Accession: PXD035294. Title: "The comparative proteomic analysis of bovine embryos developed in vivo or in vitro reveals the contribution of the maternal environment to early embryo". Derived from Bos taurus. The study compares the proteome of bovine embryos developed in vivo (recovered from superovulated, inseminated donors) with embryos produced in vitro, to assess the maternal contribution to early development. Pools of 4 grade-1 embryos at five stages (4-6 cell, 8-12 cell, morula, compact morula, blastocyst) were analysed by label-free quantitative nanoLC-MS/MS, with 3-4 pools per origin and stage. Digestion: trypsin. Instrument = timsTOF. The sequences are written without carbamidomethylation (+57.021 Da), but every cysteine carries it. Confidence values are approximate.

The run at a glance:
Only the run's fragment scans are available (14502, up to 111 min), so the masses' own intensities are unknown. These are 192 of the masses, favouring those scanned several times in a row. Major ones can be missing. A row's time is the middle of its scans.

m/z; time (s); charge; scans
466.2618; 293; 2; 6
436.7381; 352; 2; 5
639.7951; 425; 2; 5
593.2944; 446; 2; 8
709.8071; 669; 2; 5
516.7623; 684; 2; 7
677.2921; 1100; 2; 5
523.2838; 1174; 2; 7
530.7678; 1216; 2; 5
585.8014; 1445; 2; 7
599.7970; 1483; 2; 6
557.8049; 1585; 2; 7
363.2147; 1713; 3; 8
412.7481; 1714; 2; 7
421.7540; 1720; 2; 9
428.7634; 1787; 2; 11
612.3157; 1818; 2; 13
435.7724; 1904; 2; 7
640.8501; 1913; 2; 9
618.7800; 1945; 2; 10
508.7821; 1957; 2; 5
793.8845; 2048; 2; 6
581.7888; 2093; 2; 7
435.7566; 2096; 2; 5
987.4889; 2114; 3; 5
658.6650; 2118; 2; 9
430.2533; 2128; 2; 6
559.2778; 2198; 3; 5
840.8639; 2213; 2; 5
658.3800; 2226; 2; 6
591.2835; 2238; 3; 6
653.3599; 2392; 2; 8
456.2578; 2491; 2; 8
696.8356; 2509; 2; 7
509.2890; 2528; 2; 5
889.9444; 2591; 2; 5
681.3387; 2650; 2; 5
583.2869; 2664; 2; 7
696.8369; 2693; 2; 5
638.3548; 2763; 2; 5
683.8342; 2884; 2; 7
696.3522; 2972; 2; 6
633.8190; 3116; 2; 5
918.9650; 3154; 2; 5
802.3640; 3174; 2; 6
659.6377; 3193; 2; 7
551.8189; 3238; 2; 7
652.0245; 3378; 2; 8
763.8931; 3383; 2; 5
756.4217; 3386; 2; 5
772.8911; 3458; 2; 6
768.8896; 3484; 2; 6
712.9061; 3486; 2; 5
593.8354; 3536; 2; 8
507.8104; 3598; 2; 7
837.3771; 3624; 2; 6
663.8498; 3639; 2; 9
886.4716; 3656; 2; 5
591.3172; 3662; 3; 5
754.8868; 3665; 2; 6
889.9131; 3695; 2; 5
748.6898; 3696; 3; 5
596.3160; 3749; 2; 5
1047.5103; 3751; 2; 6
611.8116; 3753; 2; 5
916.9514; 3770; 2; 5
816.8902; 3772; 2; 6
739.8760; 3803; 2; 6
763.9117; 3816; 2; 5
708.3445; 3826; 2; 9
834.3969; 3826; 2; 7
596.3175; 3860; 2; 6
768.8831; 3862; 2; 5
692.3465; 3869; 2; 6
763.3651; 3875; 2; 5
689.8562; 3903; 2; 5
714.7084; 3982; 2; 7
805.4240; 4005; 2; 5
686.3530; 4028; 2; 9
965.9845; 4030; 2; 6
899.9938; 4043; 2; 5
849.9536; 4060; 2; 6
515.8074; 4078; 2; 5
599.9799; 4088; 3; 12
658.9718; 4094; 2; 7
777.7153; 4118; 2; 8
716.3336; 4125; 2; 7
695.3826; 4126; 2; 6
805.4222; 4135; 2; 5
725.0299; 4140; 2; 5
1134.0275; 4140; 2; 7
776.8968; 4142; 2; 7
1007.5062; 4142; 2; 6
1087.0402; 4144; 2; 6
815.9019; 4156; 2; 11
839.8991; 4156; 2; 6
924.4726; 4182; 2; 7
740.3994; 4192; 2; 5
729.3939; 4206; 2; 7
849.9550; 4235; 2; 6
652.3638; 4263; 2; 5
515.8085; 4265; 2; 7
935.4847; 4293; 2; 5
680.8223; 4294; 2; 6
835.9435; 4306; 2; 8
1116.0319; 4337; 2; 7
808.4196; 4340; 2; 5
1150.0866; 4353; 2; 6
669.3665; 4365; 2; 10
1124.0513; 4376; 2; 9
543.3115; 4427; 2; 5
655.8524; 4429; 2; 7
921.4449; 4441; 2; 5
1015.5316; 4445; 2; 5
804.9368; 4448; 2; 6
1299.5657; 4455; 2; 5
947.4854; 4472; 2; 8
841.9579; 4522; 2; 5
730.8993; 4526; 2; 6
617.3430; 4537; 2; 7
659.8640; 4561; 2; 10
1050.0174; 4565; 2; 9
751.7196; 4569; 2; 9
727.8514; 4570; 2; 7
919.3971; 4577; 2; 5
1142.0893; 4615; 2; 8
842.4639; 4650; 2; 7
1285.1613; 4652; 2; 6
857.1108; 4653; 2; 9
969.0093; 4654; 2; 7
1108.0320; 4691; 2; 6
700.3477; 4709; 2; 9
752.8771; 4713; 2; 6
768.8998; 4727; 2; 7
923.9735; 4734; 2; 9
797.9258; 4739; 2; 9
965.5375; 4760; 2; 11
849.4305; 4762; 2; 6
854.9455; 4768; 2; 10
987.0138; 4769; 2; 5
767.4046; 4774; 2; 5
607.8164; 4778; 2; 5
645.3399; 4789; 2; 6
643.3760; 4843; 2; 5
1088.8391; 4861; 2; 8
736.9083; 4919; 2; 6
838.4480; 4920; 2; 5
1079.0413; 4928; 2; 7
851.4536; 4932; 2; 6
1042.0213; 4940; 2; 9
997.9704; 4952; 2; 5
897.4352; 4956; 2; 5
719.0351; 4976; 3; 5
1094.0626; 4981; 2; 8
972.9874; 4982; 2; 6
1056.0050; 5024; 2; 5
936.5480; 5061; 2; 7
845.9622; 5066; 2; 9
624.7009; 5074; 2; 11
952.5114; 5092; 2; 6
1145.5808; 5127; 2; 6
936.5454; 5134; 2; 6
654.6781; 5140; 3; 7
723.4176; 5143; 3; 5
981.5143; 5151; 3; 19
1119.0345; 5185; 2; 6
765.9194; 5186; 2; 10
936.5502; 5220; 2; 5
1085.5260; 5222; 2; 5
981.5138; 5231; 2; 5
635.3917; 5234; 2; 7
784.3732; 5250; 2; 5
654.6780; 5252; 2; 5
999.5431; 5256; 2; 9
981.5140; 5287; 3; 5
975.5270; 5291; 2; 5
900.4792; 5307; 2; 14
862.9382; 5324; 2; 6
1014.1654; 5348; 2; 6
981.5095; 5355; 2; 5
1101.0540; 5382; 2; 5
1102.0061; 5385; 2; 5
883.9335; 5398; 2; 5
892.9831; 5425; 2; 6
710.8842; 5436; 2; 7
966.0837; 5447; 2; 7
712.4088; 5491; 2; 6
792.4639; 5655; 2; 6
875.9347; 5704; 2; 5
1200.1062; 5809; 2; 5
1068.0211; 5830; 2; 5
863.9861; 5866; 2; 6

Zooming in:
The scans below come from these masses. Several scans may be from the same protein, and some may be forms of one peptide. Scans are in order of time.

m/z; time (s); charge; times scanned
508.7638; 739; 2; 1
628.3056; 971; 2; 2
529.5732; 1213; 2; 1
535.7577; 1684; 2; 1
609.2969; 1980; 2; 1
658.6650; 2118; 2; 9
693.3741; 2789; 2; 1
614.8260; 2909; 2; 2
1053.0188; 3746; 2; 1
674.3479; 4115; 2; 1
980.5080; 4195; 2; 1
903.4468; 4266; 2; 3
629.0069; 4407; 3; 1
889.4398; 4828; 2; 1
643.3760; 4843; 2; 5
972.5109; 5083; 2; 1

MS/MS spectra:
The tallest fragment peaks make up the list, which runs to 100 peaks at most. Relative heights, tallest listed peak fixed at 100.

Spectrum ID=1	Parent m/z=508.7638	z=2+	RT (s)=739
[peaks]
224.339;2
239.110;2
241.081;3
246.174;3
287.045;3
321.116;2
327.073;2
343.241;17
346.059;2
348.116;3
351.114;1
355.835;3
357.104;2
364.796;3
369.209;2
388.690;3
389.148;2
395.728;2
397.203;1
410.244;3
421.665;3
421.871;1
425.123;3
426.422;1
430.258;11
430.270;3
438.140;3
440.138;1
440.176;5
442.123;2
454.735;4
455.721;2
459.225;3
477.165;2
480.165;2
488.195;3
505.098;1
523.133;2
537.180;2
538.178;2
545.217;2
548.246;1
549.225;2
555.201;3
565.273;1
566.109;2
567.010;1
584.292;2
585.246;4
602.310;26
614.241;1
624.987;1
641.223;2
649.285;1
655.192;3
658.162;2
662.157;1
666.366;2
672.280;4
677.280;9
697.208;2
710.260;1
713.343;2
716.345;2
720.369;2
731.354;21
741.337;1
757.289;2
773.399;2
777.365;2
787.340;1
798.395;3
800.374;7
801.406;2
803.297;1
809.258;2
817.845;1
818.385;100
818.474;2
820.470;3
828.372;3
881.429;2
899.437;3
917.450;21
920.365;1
Assignment: VVSEGDSPVK [0.99]
Ions assigned: 430.258 (y4), 602.310 (y6), 731.354 (y7), 818.385 (y8), 917.450 (y9), 459.225 (y9^2+), 713.343 (y7-18), 800.374 (y8-18), 899.437 (y9-18), 397.203 (b4-18)

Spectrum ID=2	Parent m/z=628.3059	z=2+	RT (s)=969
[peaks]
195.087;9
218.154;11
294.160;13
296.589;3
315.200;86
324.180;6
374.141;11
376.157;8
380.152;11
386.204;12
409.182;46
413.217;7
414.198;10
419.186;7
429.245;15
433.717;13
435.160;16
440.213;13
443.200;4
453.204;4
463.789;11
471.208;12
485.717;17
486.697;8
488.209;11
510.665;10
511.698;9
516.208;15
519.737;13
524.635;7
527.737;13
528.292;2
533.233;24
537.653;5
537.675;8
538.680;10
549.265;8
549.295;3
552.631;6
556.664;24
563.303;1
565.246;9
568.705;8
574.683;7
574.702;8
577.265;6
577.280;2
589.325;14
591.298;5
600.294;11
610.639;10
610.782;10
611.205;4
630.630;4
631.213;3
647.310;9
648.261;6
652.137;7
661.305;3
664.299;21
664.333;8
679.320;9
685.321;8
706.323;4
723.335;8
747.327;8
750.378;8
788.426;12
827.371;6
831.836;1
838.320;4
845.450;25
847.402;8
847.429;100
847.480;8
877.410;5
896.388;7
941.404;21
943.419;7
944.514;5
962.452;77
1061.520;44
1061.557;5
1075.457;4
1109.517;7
Assignment: GHVDPASYNPAK [0.99]
Ions assigned: 218.154 (y2), 315.200 (y3), 429.245 (y4), 750.378 (y7), 847.429 (y8), 962.452 (y9), 1061.520 (y10), 195.087 (b2), 294.160 (b3), 409.182 (b4), 577.280 (b6), 664.299 (b7), 827.371 (b8), 941.404 (b9), 471.208 (b9^2+), 519.737 (b10^2+), 1109.517 (b11), 533.233 (internal PASYN)

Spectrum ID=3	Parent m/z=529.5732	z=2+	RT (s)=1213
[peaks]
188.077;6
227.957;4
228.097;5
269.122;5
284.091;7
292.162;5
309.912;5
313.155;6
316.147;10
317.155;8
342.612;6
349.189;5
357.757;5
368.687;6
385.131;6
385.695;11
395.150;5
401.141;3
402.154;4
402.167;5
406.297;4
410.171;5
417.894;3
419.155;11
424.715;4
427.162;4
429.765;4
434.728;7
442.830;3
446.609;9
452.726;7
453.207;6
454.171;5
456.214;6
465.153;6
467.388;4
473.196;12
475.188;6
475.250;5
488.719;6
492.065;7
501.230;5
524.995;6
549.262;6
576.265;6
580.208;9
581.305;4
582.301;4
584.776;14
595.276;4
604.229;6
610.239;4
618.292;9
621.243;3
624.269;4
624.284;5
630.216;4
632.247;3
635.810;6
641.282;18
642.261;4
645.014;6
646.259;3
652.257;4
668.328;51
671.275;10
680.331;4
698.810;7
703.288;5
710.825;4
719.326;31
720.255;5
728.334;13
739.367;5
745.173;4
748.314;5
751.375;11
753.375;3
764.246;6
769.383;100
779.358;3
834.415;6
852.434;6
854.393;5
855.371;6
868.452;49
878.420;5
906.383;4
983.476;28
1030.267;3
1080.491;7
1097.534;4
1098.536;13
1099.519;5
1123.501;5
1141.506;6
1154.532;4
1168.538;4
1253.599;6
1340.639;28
Assignment: unidentified

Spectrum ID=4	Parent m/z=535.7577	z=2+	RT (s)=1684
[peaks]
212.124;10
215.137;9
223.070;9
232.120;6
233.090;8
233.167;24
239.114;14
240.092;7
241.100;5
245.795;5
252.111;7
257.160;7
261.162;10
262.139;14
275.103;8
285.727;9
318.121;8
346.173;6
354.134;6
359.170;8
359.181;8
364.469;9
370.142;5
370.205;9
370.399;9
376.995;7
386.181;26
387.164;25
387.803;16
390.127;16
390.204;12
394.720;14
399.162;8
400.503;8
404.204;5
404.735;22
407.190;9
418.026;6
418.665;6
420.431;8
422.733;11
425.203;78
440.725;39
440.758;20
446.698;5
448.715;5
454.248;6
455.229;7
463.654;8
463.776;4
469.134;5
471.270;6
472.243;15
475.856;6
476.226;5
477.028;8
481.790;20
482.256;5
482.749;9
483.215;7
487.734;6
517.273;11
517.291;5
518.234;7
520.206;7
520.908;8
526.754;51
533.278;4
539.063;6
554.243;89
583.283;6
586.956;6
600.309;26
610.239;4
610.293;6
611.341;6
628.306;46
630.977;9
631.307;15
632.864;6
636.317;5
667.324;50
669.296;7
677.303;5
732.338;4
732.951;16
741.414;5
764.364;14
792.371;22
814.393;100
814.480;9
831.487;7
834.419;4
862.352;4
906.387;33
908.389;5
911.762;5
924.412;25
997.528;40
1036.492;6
Assignment: QQFIEYDK [0.99]
Ions assigned: 262.139 (y2), 425.203 (y3), 554.243 (y4), 667.324 (y5), 814.393 (y6), 517.273 (b4), 924.412 (b7), 407.190 (y3-18), 239.114 (b2-18), 240.092 (b2-17), 386.181 (b3-18), 387.164 (b3-17), 628.306 (b5-18), 906.387 (b7-18), 526.754 (precursor-18^2+)

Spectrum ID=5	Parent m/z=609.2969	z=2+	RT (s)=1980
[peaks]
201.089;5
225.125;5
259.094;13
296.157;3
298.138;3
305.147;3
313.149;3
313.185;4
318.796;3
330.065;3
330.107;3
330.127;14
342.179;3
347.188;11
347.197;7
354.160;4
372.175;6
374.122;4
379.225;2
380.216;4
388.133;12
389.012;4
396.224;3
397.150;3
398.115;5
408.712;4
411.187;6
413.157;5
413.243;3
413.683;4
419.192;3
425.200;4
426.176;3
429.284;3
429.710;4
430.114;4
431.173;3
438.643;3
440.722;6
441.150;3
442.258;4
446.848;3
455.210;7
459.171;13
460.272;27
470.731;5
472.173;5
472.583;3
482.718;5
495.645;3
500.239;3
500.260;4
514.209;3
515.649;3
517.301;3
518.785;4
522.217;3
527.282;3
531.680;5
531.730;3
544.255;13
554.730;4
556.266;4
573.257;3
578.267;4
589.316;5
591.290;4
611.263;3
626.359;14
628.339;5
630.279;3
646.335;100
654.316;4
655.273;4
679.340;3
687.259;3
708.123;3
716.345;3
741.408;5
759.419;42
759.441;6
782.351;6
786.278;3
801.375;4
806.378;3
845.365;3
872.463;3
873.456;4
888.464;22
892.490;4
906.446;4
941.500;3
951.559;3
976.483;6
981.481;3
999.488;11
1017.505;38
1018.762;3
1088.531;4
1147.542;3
Assignment: AEEELGELEAK [0.99]
Ions assigned: 347.197 (y3), 460.272 (y4), 589.316 (y5), 646.335 (y6), 759.419 (y7), 380.216 (y7^2+), 888.464 (y8), 1017.505 (y9), 201.089 (b2), 330.127 (b3), 459.171 (b4), 442.258 (y4-18), 628.339 (y6-18), 741.408 (y7-18), 999.488 (y9-18), 500.260 (y9-18^2+), 611.263 (b6-18), 431.173 (a4), 372.175 (internal EEL), 388.133 (internal EEE)

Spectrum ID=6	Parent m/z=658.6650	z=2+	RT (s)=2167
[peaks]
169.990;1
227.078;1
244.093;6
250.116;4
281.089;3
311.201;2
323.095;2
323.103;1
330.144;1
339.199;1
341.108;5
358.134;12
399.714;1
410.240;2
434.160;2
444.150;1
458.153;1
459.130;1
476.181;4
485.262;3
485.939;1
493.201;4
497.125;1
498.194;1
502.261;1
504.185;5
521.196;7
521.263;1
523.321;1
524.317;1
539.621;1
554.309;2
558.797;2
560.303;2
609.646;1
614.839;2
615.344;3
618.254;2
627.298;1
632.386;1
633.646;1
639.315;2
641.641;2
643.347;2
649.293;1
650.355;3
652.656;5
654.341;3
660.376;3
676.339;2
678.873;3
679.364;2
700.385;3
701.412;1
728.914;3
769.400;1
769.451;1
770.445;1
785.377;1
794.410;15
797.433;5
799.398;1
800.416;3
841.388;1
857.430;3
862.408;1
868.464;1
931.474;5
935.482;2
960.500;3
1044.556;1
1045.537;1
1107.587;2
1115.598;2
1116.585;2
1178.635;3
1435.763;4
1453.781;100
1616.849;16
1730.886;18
Assignment: unidentified

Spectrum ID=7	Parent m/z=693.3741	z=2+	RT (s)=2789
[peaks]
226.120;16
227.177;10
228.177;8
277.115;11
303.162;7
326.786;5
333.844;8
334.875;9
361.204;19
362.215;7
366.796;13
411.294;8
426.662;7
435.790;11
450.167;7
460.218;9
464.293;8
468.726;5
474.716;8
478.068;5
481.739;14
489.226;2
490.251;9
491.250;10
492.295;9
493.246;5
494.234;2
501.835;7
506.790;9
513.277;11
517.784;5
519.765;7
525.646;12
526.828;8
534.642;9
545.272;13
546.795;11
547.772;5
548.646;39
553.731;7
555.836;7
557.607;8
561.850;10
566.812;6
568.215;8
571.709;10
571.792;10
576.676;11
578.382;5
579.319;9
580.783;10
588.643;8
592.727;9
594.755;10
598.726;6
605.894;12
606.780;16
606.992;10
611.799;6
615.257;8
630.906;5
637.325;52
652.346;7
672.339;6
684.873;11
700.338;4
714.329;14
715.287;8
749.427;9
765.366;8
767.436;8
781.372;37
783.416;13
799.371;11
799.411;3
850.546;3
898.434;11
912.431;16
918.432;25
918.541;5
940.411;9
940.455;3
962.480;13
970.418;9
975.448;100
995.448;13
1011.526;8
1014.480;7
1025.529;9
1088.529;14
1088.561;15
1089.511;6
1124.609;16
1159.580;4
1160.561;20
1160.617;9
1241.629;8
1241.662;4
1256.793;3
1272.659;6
Assignment: IIALGHSGFEVDK [0.99]
Ions assigned: 361.204 (y3), 490.251 (y4), 637.325 (y5), 781.372 (y7), 918.432 (y8), 975.448 (y9), 1088.529 (y10), 1159.580 (y11), 1272.659 (y12), 227.177 (b2), 411.294 (b4), 749.427 (b8), 1025.529 (b10), 513.277 (b10^2+), 1124.609 (b11), 684.873 (precursor-17^2+)

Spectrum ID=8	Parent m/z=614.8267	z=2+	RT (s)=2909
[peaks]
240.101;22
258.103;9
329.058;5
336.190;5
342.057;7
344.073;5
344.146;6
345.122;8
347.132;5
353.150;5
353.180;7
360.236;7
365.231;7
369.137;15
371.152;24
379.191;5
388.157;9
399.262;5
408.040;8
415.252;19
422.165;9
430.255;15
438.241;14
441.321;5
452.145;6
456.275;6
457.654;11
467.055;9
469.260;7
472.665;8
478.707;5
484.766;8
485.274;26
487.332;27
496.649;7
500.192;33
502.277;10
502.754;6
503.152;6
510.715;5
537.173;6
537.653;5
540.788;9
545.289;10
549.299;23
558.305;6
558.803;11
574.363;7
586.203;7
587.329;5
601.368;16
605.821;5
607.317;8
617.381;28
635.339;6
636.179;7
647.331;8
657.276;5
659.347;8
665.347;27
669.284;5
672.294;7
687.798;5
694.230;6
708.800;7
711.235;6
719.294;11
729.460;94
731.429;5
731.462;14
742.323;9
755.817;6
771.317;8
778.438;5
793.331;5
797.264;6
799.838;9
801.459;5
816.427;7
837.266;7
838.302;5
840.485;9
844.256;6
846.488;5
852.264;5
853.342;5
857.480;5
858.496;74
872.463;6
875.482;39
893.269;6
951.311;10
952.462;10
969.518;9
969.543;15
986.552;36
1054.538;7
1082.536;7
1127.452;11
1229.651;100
Assignment: (ac)-AEQELEALRK [0.99]
Ions assigned: 487.332 (y4), 729.460 (y6), 365.231 (y6^2+), 858.496 (y7), 986.552 (y8), 558.305 (y9^2+), 371.152 (b3), 500.192 (b4), 742.323 (b6), 1082.536 (b9), 399.262 (y3-17), 840.485 (y7-18), 969.518 (y8-17), 485.274 (y8-17^2+), 549.299 (y9-18^2+), 1054.538 (a9), 605.821 (precursor-18^2+)

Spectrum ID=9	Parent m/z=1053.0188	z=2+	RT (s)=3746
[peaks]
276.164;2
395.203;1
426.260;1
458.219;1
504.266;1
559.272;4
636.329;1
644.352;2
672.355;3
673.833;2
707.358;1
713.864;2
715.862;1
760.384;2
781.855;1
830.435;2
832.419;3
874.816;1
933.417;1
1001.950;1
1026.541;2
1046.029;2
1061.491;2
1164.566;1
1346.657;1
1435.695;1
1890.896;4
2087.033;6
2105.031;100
Assignment: TLSEQLSAITSTHTMEVEK [0.90]
Ions assigned: 504.266 (y4), 1061.491 (y9), 1346.657 (y12), 673.833 (y12^2+), 1890.896 (y17), 559.272 (b5), 672.355 (b6), 1026.541 (b10-18), 2105.031 (precursor)

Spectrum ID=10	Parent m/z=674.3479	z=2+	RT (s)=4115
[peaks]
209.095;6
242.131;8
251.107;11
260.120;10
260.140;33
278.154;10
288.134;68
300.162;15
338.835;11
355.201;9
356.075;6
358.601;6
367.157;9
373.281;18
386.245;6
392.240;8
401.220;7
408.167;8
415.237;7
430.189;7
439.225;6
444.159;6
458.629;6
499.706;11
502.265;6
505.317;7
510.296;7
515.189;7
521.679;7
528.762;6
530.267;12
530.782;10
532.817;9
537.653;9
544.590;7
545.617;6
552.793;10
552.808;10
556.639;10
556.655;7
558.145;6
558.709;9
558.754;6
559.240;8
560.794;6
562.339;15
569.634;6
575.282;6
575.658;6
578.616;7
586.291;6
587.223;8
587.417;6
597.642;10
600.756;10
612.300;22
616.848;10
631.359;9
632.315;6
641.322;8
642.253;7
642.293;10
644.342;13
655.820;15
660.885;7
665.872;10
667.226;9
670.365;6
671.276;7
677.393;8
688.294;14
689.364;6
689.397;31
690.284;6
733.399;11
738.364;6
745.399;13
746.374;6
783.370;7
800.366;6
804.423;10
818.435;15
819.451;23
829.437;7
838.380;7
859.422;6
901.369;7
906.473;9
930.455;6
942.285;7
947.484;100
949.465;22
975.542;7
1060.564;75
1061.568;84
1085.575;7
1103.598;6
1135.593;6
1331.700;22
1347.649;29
Assignment: TWLEEQGMILK [0.99]
Ions assigned: 373.281 (y3), 689.397 (y6), 818.435 (y7), 947.484 (y8), 1060.564 (y9), 530.782 (y9^2+), 288.134 (b2), 401.220 (b3), 530.267 (b4), 930.455 (y8-17), 260.140 (a2), 502.265 (a4), 415.237 (internal GMIL), 1061.568 (y9 isotope)

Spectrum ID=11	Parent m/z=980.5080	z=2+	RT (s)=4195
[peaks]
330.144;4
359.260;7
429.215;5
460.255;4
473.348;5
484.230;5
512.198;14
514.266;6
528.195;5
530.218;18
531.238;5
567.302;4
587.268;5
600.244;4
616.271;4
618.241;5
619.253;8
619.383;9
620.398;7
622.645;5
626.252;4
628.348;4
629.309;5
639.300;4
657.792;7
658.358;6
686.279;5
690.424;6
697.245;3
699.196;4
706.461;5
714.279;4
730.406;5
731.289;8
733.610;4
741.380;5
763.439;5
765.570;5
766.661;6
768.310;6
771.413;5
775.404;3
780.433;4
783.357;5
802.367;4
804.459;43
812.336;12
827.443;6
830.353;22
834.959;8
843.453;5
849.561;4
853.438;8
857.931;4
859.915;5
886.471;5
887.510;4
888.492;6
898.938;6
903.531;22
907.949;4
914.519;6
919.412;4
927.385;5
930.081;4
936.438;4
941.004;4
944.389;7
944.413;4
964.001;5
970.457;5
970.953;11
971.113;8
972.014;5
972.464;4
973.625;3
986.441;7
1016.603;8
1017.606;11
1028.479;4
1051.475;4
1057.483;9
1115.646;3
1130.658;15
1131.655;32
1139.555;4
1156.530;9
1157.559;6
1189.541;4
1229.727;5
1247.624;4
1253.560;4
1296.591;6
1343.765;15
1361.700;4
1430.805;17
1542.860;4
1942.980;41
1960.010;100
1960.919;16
Assignment: DASQQSNVNLVNAM(ox)LLVK [0.99]
Ions assigned: 359.260 (y3), 619.383 (y5), 690.424 (y6), 804.459 (y7), 903.531 (y8), 1016.603 (y9), 1130.658 (y10), 1229.727 (y11), 1343.765 (y12), 1430.805 (y13), 530.218 (b5), 731.289 (b7), 830.353 (b8), 944.413 (b9), 1057.483 (b10), 771.413 (y14-17^2+), 834.959 (y15-18^2+), 714.279 (b7-17), 927.385 (b9-17), 1253.560 (b12-17), 802.367 (a8), 972.014 (precursor-17^2+), 1960.010 (precursor)

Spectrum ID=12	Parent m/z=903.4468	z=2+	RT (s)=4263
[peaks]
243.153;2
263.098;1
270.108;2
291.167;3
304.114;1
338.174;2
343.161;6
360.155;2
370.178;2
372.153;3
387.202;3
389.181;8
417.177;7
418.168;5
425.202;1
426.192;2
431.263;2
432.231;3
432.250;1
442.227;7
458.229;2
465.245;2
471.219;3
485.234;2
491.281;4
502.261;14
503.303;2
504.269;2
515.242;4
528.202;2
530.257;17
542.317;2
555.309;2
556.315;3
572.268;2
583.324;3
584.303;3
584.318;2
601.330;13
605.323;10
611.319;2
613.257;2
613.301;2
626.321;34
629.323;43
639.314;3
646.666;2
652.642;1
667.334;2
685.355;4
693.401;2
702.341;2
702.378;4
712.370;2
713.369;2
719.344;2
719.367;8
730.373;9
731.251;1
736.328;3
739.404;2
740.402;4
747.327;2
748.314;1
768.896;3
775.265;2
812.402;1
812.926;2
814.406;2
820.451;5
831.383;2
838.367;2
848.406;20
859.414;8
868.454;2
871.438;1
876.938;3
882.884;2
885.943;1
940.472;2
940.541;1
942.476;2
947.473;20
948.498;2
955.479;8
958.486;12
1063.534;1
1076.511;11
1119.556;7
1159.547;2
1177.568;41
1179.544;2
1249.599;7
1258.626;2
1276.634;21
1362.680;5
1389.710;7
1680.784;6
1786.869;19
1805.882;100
Assignment: GPDFLVTEVENGGSLGSK [0.98]
Ions assigned: 291.167 (y3), 491.281 (y5), 605.323 (y7), 719.367 (y8), 848.406 (y9), 947.473 (y10), 1076.511 (y11), 1177.568 (y12), 1276.634 (y13), 1389.710 (y14), 768.896 (y15^2+), 270.108 (b3), 417.177 (b4), 530.257 (b5), 629.323 (b6), 730.373 (b7), 859.414 (b8), 958.486 (b9), 702.341 (y8-17), 831.383 (y9-17), 1159.547 (y12-18), 1258.626 (y13-18), 611.319 (b6-18), 712.370 (b7-18), 940.472 (b9-18), 389.181 (a4), 502.261 (a5), 601.330 (a6), 702.378 (a7), 1805.882 (precursor), 343.161 (internal VEN), 360.155 (internal PDF)
Apparently also in the isolation window: GFLNSSELSELPAGPER, 2+, precursor 901.95. Ions: 626.321 (y6), 739.404 (y7), 868.454 (y8), 955.479 (y9)

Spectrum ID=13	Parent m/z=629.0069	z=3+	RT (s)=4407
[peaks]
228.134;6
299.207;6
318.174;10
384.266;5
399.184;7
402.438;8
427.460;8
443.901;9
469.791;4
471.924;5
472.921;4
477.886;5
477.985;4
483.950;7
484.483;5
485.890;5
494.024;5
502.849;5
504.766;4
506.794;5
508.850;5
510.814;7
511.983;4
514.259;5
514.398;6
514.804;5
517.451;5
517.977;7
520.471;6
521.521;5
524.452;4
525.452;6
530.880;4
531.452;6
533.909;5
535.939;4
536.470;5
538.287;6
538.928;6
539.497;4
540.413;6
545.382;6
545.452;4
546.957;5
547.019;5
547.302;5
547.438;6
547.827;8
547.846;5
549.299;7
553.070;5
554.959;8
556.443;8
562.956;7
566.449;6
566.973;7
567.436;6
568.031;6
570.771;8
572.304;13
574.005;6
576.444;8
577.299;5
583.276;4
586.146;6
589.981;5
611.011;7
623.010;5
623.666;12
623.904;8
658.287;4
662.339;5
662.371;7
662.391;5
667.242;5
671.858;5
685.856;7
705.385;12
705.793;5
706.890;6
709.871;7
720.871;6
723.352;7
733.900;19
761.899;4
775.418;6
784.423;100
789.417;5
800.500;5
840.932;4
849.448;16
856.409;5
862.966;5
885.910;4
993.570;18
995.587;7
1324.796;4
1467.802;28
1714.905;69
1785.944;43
Assignment: VAFTGSTEVGHLIQVAAGK [0.90]
Ions assigned: 705.385 (y14^2+), 733.900 (y15^2+), 784.423 (y16^2+), 1714.905 (y17), 572.304 (y17^3+), 1785.944 (y18), 720.871 (b14^2+), 775.418 (y16-18^2+), 849.448 (y17-17^2+), 761.899 (b15-17^2+), 623.010 (precursor-18^3+)

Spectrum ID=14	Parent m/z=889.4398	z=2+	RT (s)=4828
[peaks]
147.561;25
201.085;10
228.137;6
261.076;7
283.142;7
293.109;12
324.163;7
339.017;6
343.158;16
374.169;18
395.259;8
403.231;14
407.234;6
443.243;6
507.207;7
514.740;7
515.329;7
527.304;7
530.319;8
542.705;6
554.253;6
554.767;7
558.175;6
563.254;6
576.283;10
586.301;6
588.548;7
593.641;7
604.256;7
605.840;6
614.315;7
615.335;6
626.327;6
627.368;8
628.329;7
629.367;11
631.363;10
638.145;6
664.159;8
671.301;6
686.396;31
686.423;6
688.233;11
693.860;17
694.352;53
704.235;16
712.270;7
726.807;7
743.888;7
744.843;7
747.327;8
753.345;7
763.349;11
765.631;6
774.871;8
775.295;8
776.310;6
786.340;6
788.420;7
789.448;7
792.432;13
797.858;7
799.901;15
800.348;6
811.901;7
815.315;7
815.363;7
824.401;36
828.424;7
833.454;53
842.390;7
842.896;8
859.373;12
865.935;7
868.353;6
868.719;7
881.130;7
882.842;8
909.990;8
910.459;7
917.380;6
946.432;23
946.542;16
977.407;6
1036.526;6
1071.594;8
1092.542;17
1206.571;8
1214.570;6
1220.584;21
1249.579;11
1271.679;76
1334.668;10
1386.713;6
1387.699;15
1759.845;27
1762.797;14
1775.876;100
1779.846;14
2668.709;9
Assignment: EYVDPNNIFGNRNLL [0.99]
Ions assigned: 515.329 (y4), 629.367 (y5), 686.396 (y6), 833.454 (y7), 946.542 (y8), 1271.679 (y11), 1386.713 (y12), 693.860 (y12^2+), 293.109 (b2), 507.207 (b4), 604.256 (b5), 374.169 (b3-18), 815.315 (b7-17)

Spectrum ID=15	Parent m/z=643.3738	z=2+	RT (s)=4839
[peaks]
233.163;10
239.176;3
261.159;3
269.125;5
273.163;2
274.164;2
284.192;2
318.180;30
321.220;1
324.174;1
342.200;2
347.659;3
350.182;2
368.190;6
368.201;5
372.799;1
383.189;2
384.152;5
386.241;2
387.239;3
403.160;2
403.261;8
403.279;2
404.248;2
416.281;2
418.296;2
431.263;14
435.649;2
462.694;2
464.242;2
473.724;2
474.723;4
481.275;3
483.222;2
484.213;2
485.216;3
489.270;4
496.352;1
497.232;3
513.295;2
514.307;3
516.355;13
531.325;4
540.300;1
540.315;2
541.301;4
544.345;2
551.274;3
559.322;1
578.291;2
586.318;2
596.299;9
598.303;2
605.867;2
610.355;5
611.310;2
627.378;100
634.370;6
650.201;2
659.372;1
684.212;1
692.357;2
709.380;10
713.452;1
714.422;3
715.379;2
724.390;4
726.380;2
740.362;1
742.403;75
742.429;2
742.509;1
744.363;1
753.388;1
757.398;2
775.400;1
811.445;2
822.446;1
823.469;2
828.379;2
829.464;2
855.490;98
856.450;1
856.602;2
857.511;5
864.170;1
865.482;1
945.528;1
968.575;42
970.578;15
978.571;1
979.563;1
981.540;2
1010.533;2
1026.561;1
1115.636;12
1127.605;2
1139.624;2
Assignment: GLFIIDPNGVIK [0.99]
Ions assigned: 416.281 (y4), 627.378 (y6), 742.403 (y7), 855.490 (y8), 968.575 (y9), 1115.636 (y10), 318.180 (b3), 431.263 (b4), 544.345 (b5), 659.372 (b6), 1026.561 (b10), 1139.624 (b11), 513.295 (y5-17), 610.355 (y6-17), 724.390 (y7-18), 605.867 (y11-18^2+), 634.370 (precursor-18^2+), 233.163 (internal LF-28), 261.159 (internal LF), 342.200 (internal IID), 368.190 (internal PNGV), 384.152 (internal DPNG), 481.275 (internal PNGVI), 489.270 (internal FIID)

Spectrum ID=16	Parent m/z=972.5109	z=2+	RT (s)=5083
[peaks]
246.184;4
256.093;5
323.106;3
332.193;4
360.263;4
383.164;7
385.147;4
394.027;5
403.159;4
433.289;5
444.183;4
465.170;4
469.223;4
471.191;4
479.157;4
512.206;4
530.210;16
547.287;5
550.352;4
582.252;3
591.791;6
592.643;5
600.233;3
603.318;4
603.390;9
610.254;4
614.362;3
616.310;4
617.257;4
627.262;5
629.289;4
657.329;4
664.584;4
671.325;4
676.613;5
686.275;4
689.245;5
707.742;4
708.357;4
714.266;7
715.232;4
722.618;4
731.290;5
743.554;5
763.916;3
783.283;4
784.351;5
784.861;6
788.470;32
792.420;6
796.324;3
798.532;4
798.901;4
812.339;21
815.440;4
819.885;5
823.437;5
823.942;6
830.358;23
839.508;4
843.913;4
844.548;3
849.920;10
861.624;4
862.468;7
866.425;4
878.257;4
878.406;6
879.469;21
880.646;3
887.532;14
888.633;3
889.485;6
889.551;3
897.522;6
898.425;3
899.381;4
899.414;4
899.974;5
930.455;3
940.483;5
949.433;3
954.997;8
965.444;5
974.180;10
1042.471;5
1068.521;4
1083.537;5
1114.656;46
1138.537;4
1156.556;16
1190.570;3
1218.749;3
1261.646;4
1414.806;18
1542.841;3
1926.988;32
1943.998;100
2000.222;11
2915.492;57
Compared with scan 11, this peptide measures about 15.99 Da lighter. The peaks in common include that scan's b5, b7 and b8. Moved by the same mass: that scan's y5 to 603.390, y7 to 788.470, y8 to 887.532, y10 to 1114.656, y13 to 1414.806.
Assignment: DASQQSNVNLVNAMLLVK [0.99]
Ions assigned: 246.184 (y2), 603.390 (y5), 788.470 (y7), 887.532 (y8), 1114.656 (y10), 1414.806 (y13), 1542.841 (y14), 879.469 (y16^2+), 530.210 (b5), 617.257 (b6), 731.290 (b7), 830.358 (b8), 1156.556 (b11), 256.093 (b3-18), 512.206 (b5-18), 600.233 (b6-17), 714.266 (b7-17), 812.339 (b8-18), 1138.537 (b11-18), 1943.998 (precursor)

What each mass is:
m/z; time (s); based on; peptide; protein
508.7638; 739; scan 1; VVSEGDSPVK; LIG1
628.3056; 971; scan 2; GHVDPASYNPAK; LIG1
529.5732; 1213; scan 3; not assigned; -
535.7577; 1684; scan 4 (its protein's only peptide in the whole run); QQFIEYDK; RCN2 (rests on one peptide)
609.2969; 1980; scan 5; AEEELGELEAK; SMC3
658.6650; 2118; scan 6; not assigned; -
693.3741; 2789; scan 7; IIALGHSGFEVDK; NT5E
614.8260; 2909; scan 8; (ac)-AEQELEALRK; PDCD5
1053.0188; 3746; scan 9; TLSEQLSAITSTHTMEVEK; MYO5B
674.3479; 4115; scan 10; TWLEEQGMILK; LIG1
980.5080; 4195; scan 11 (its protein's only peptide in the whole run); DASQQSNVNLVNAM(ox)LLVK; PHGDH (rests on one peptide)
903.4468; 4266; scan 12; GPDFLVTEVENGGSLGSK; PKM
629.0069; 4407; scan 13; VAFTGSTEVGHLIQVAAGK; ALDH2
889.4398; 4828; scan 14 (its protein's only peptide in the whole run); EYVDPNNIFGNRNLL; AGPS (rests on one peptide)
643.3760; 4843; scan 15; GLFIIDPNGVIK; PRDX3
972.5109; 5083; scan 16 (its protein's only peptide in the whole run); DASQQSNVNLVNAMLLVK; PHGDH (rests on one peptide)

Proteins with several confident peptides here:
- Scans 1, 2 and 10: 3 peptides of DNA ligase (LIG1, A0A3S5ZPU0). These scans cover residues 197-206, 408-419 and 643-653 of its 1068 residues.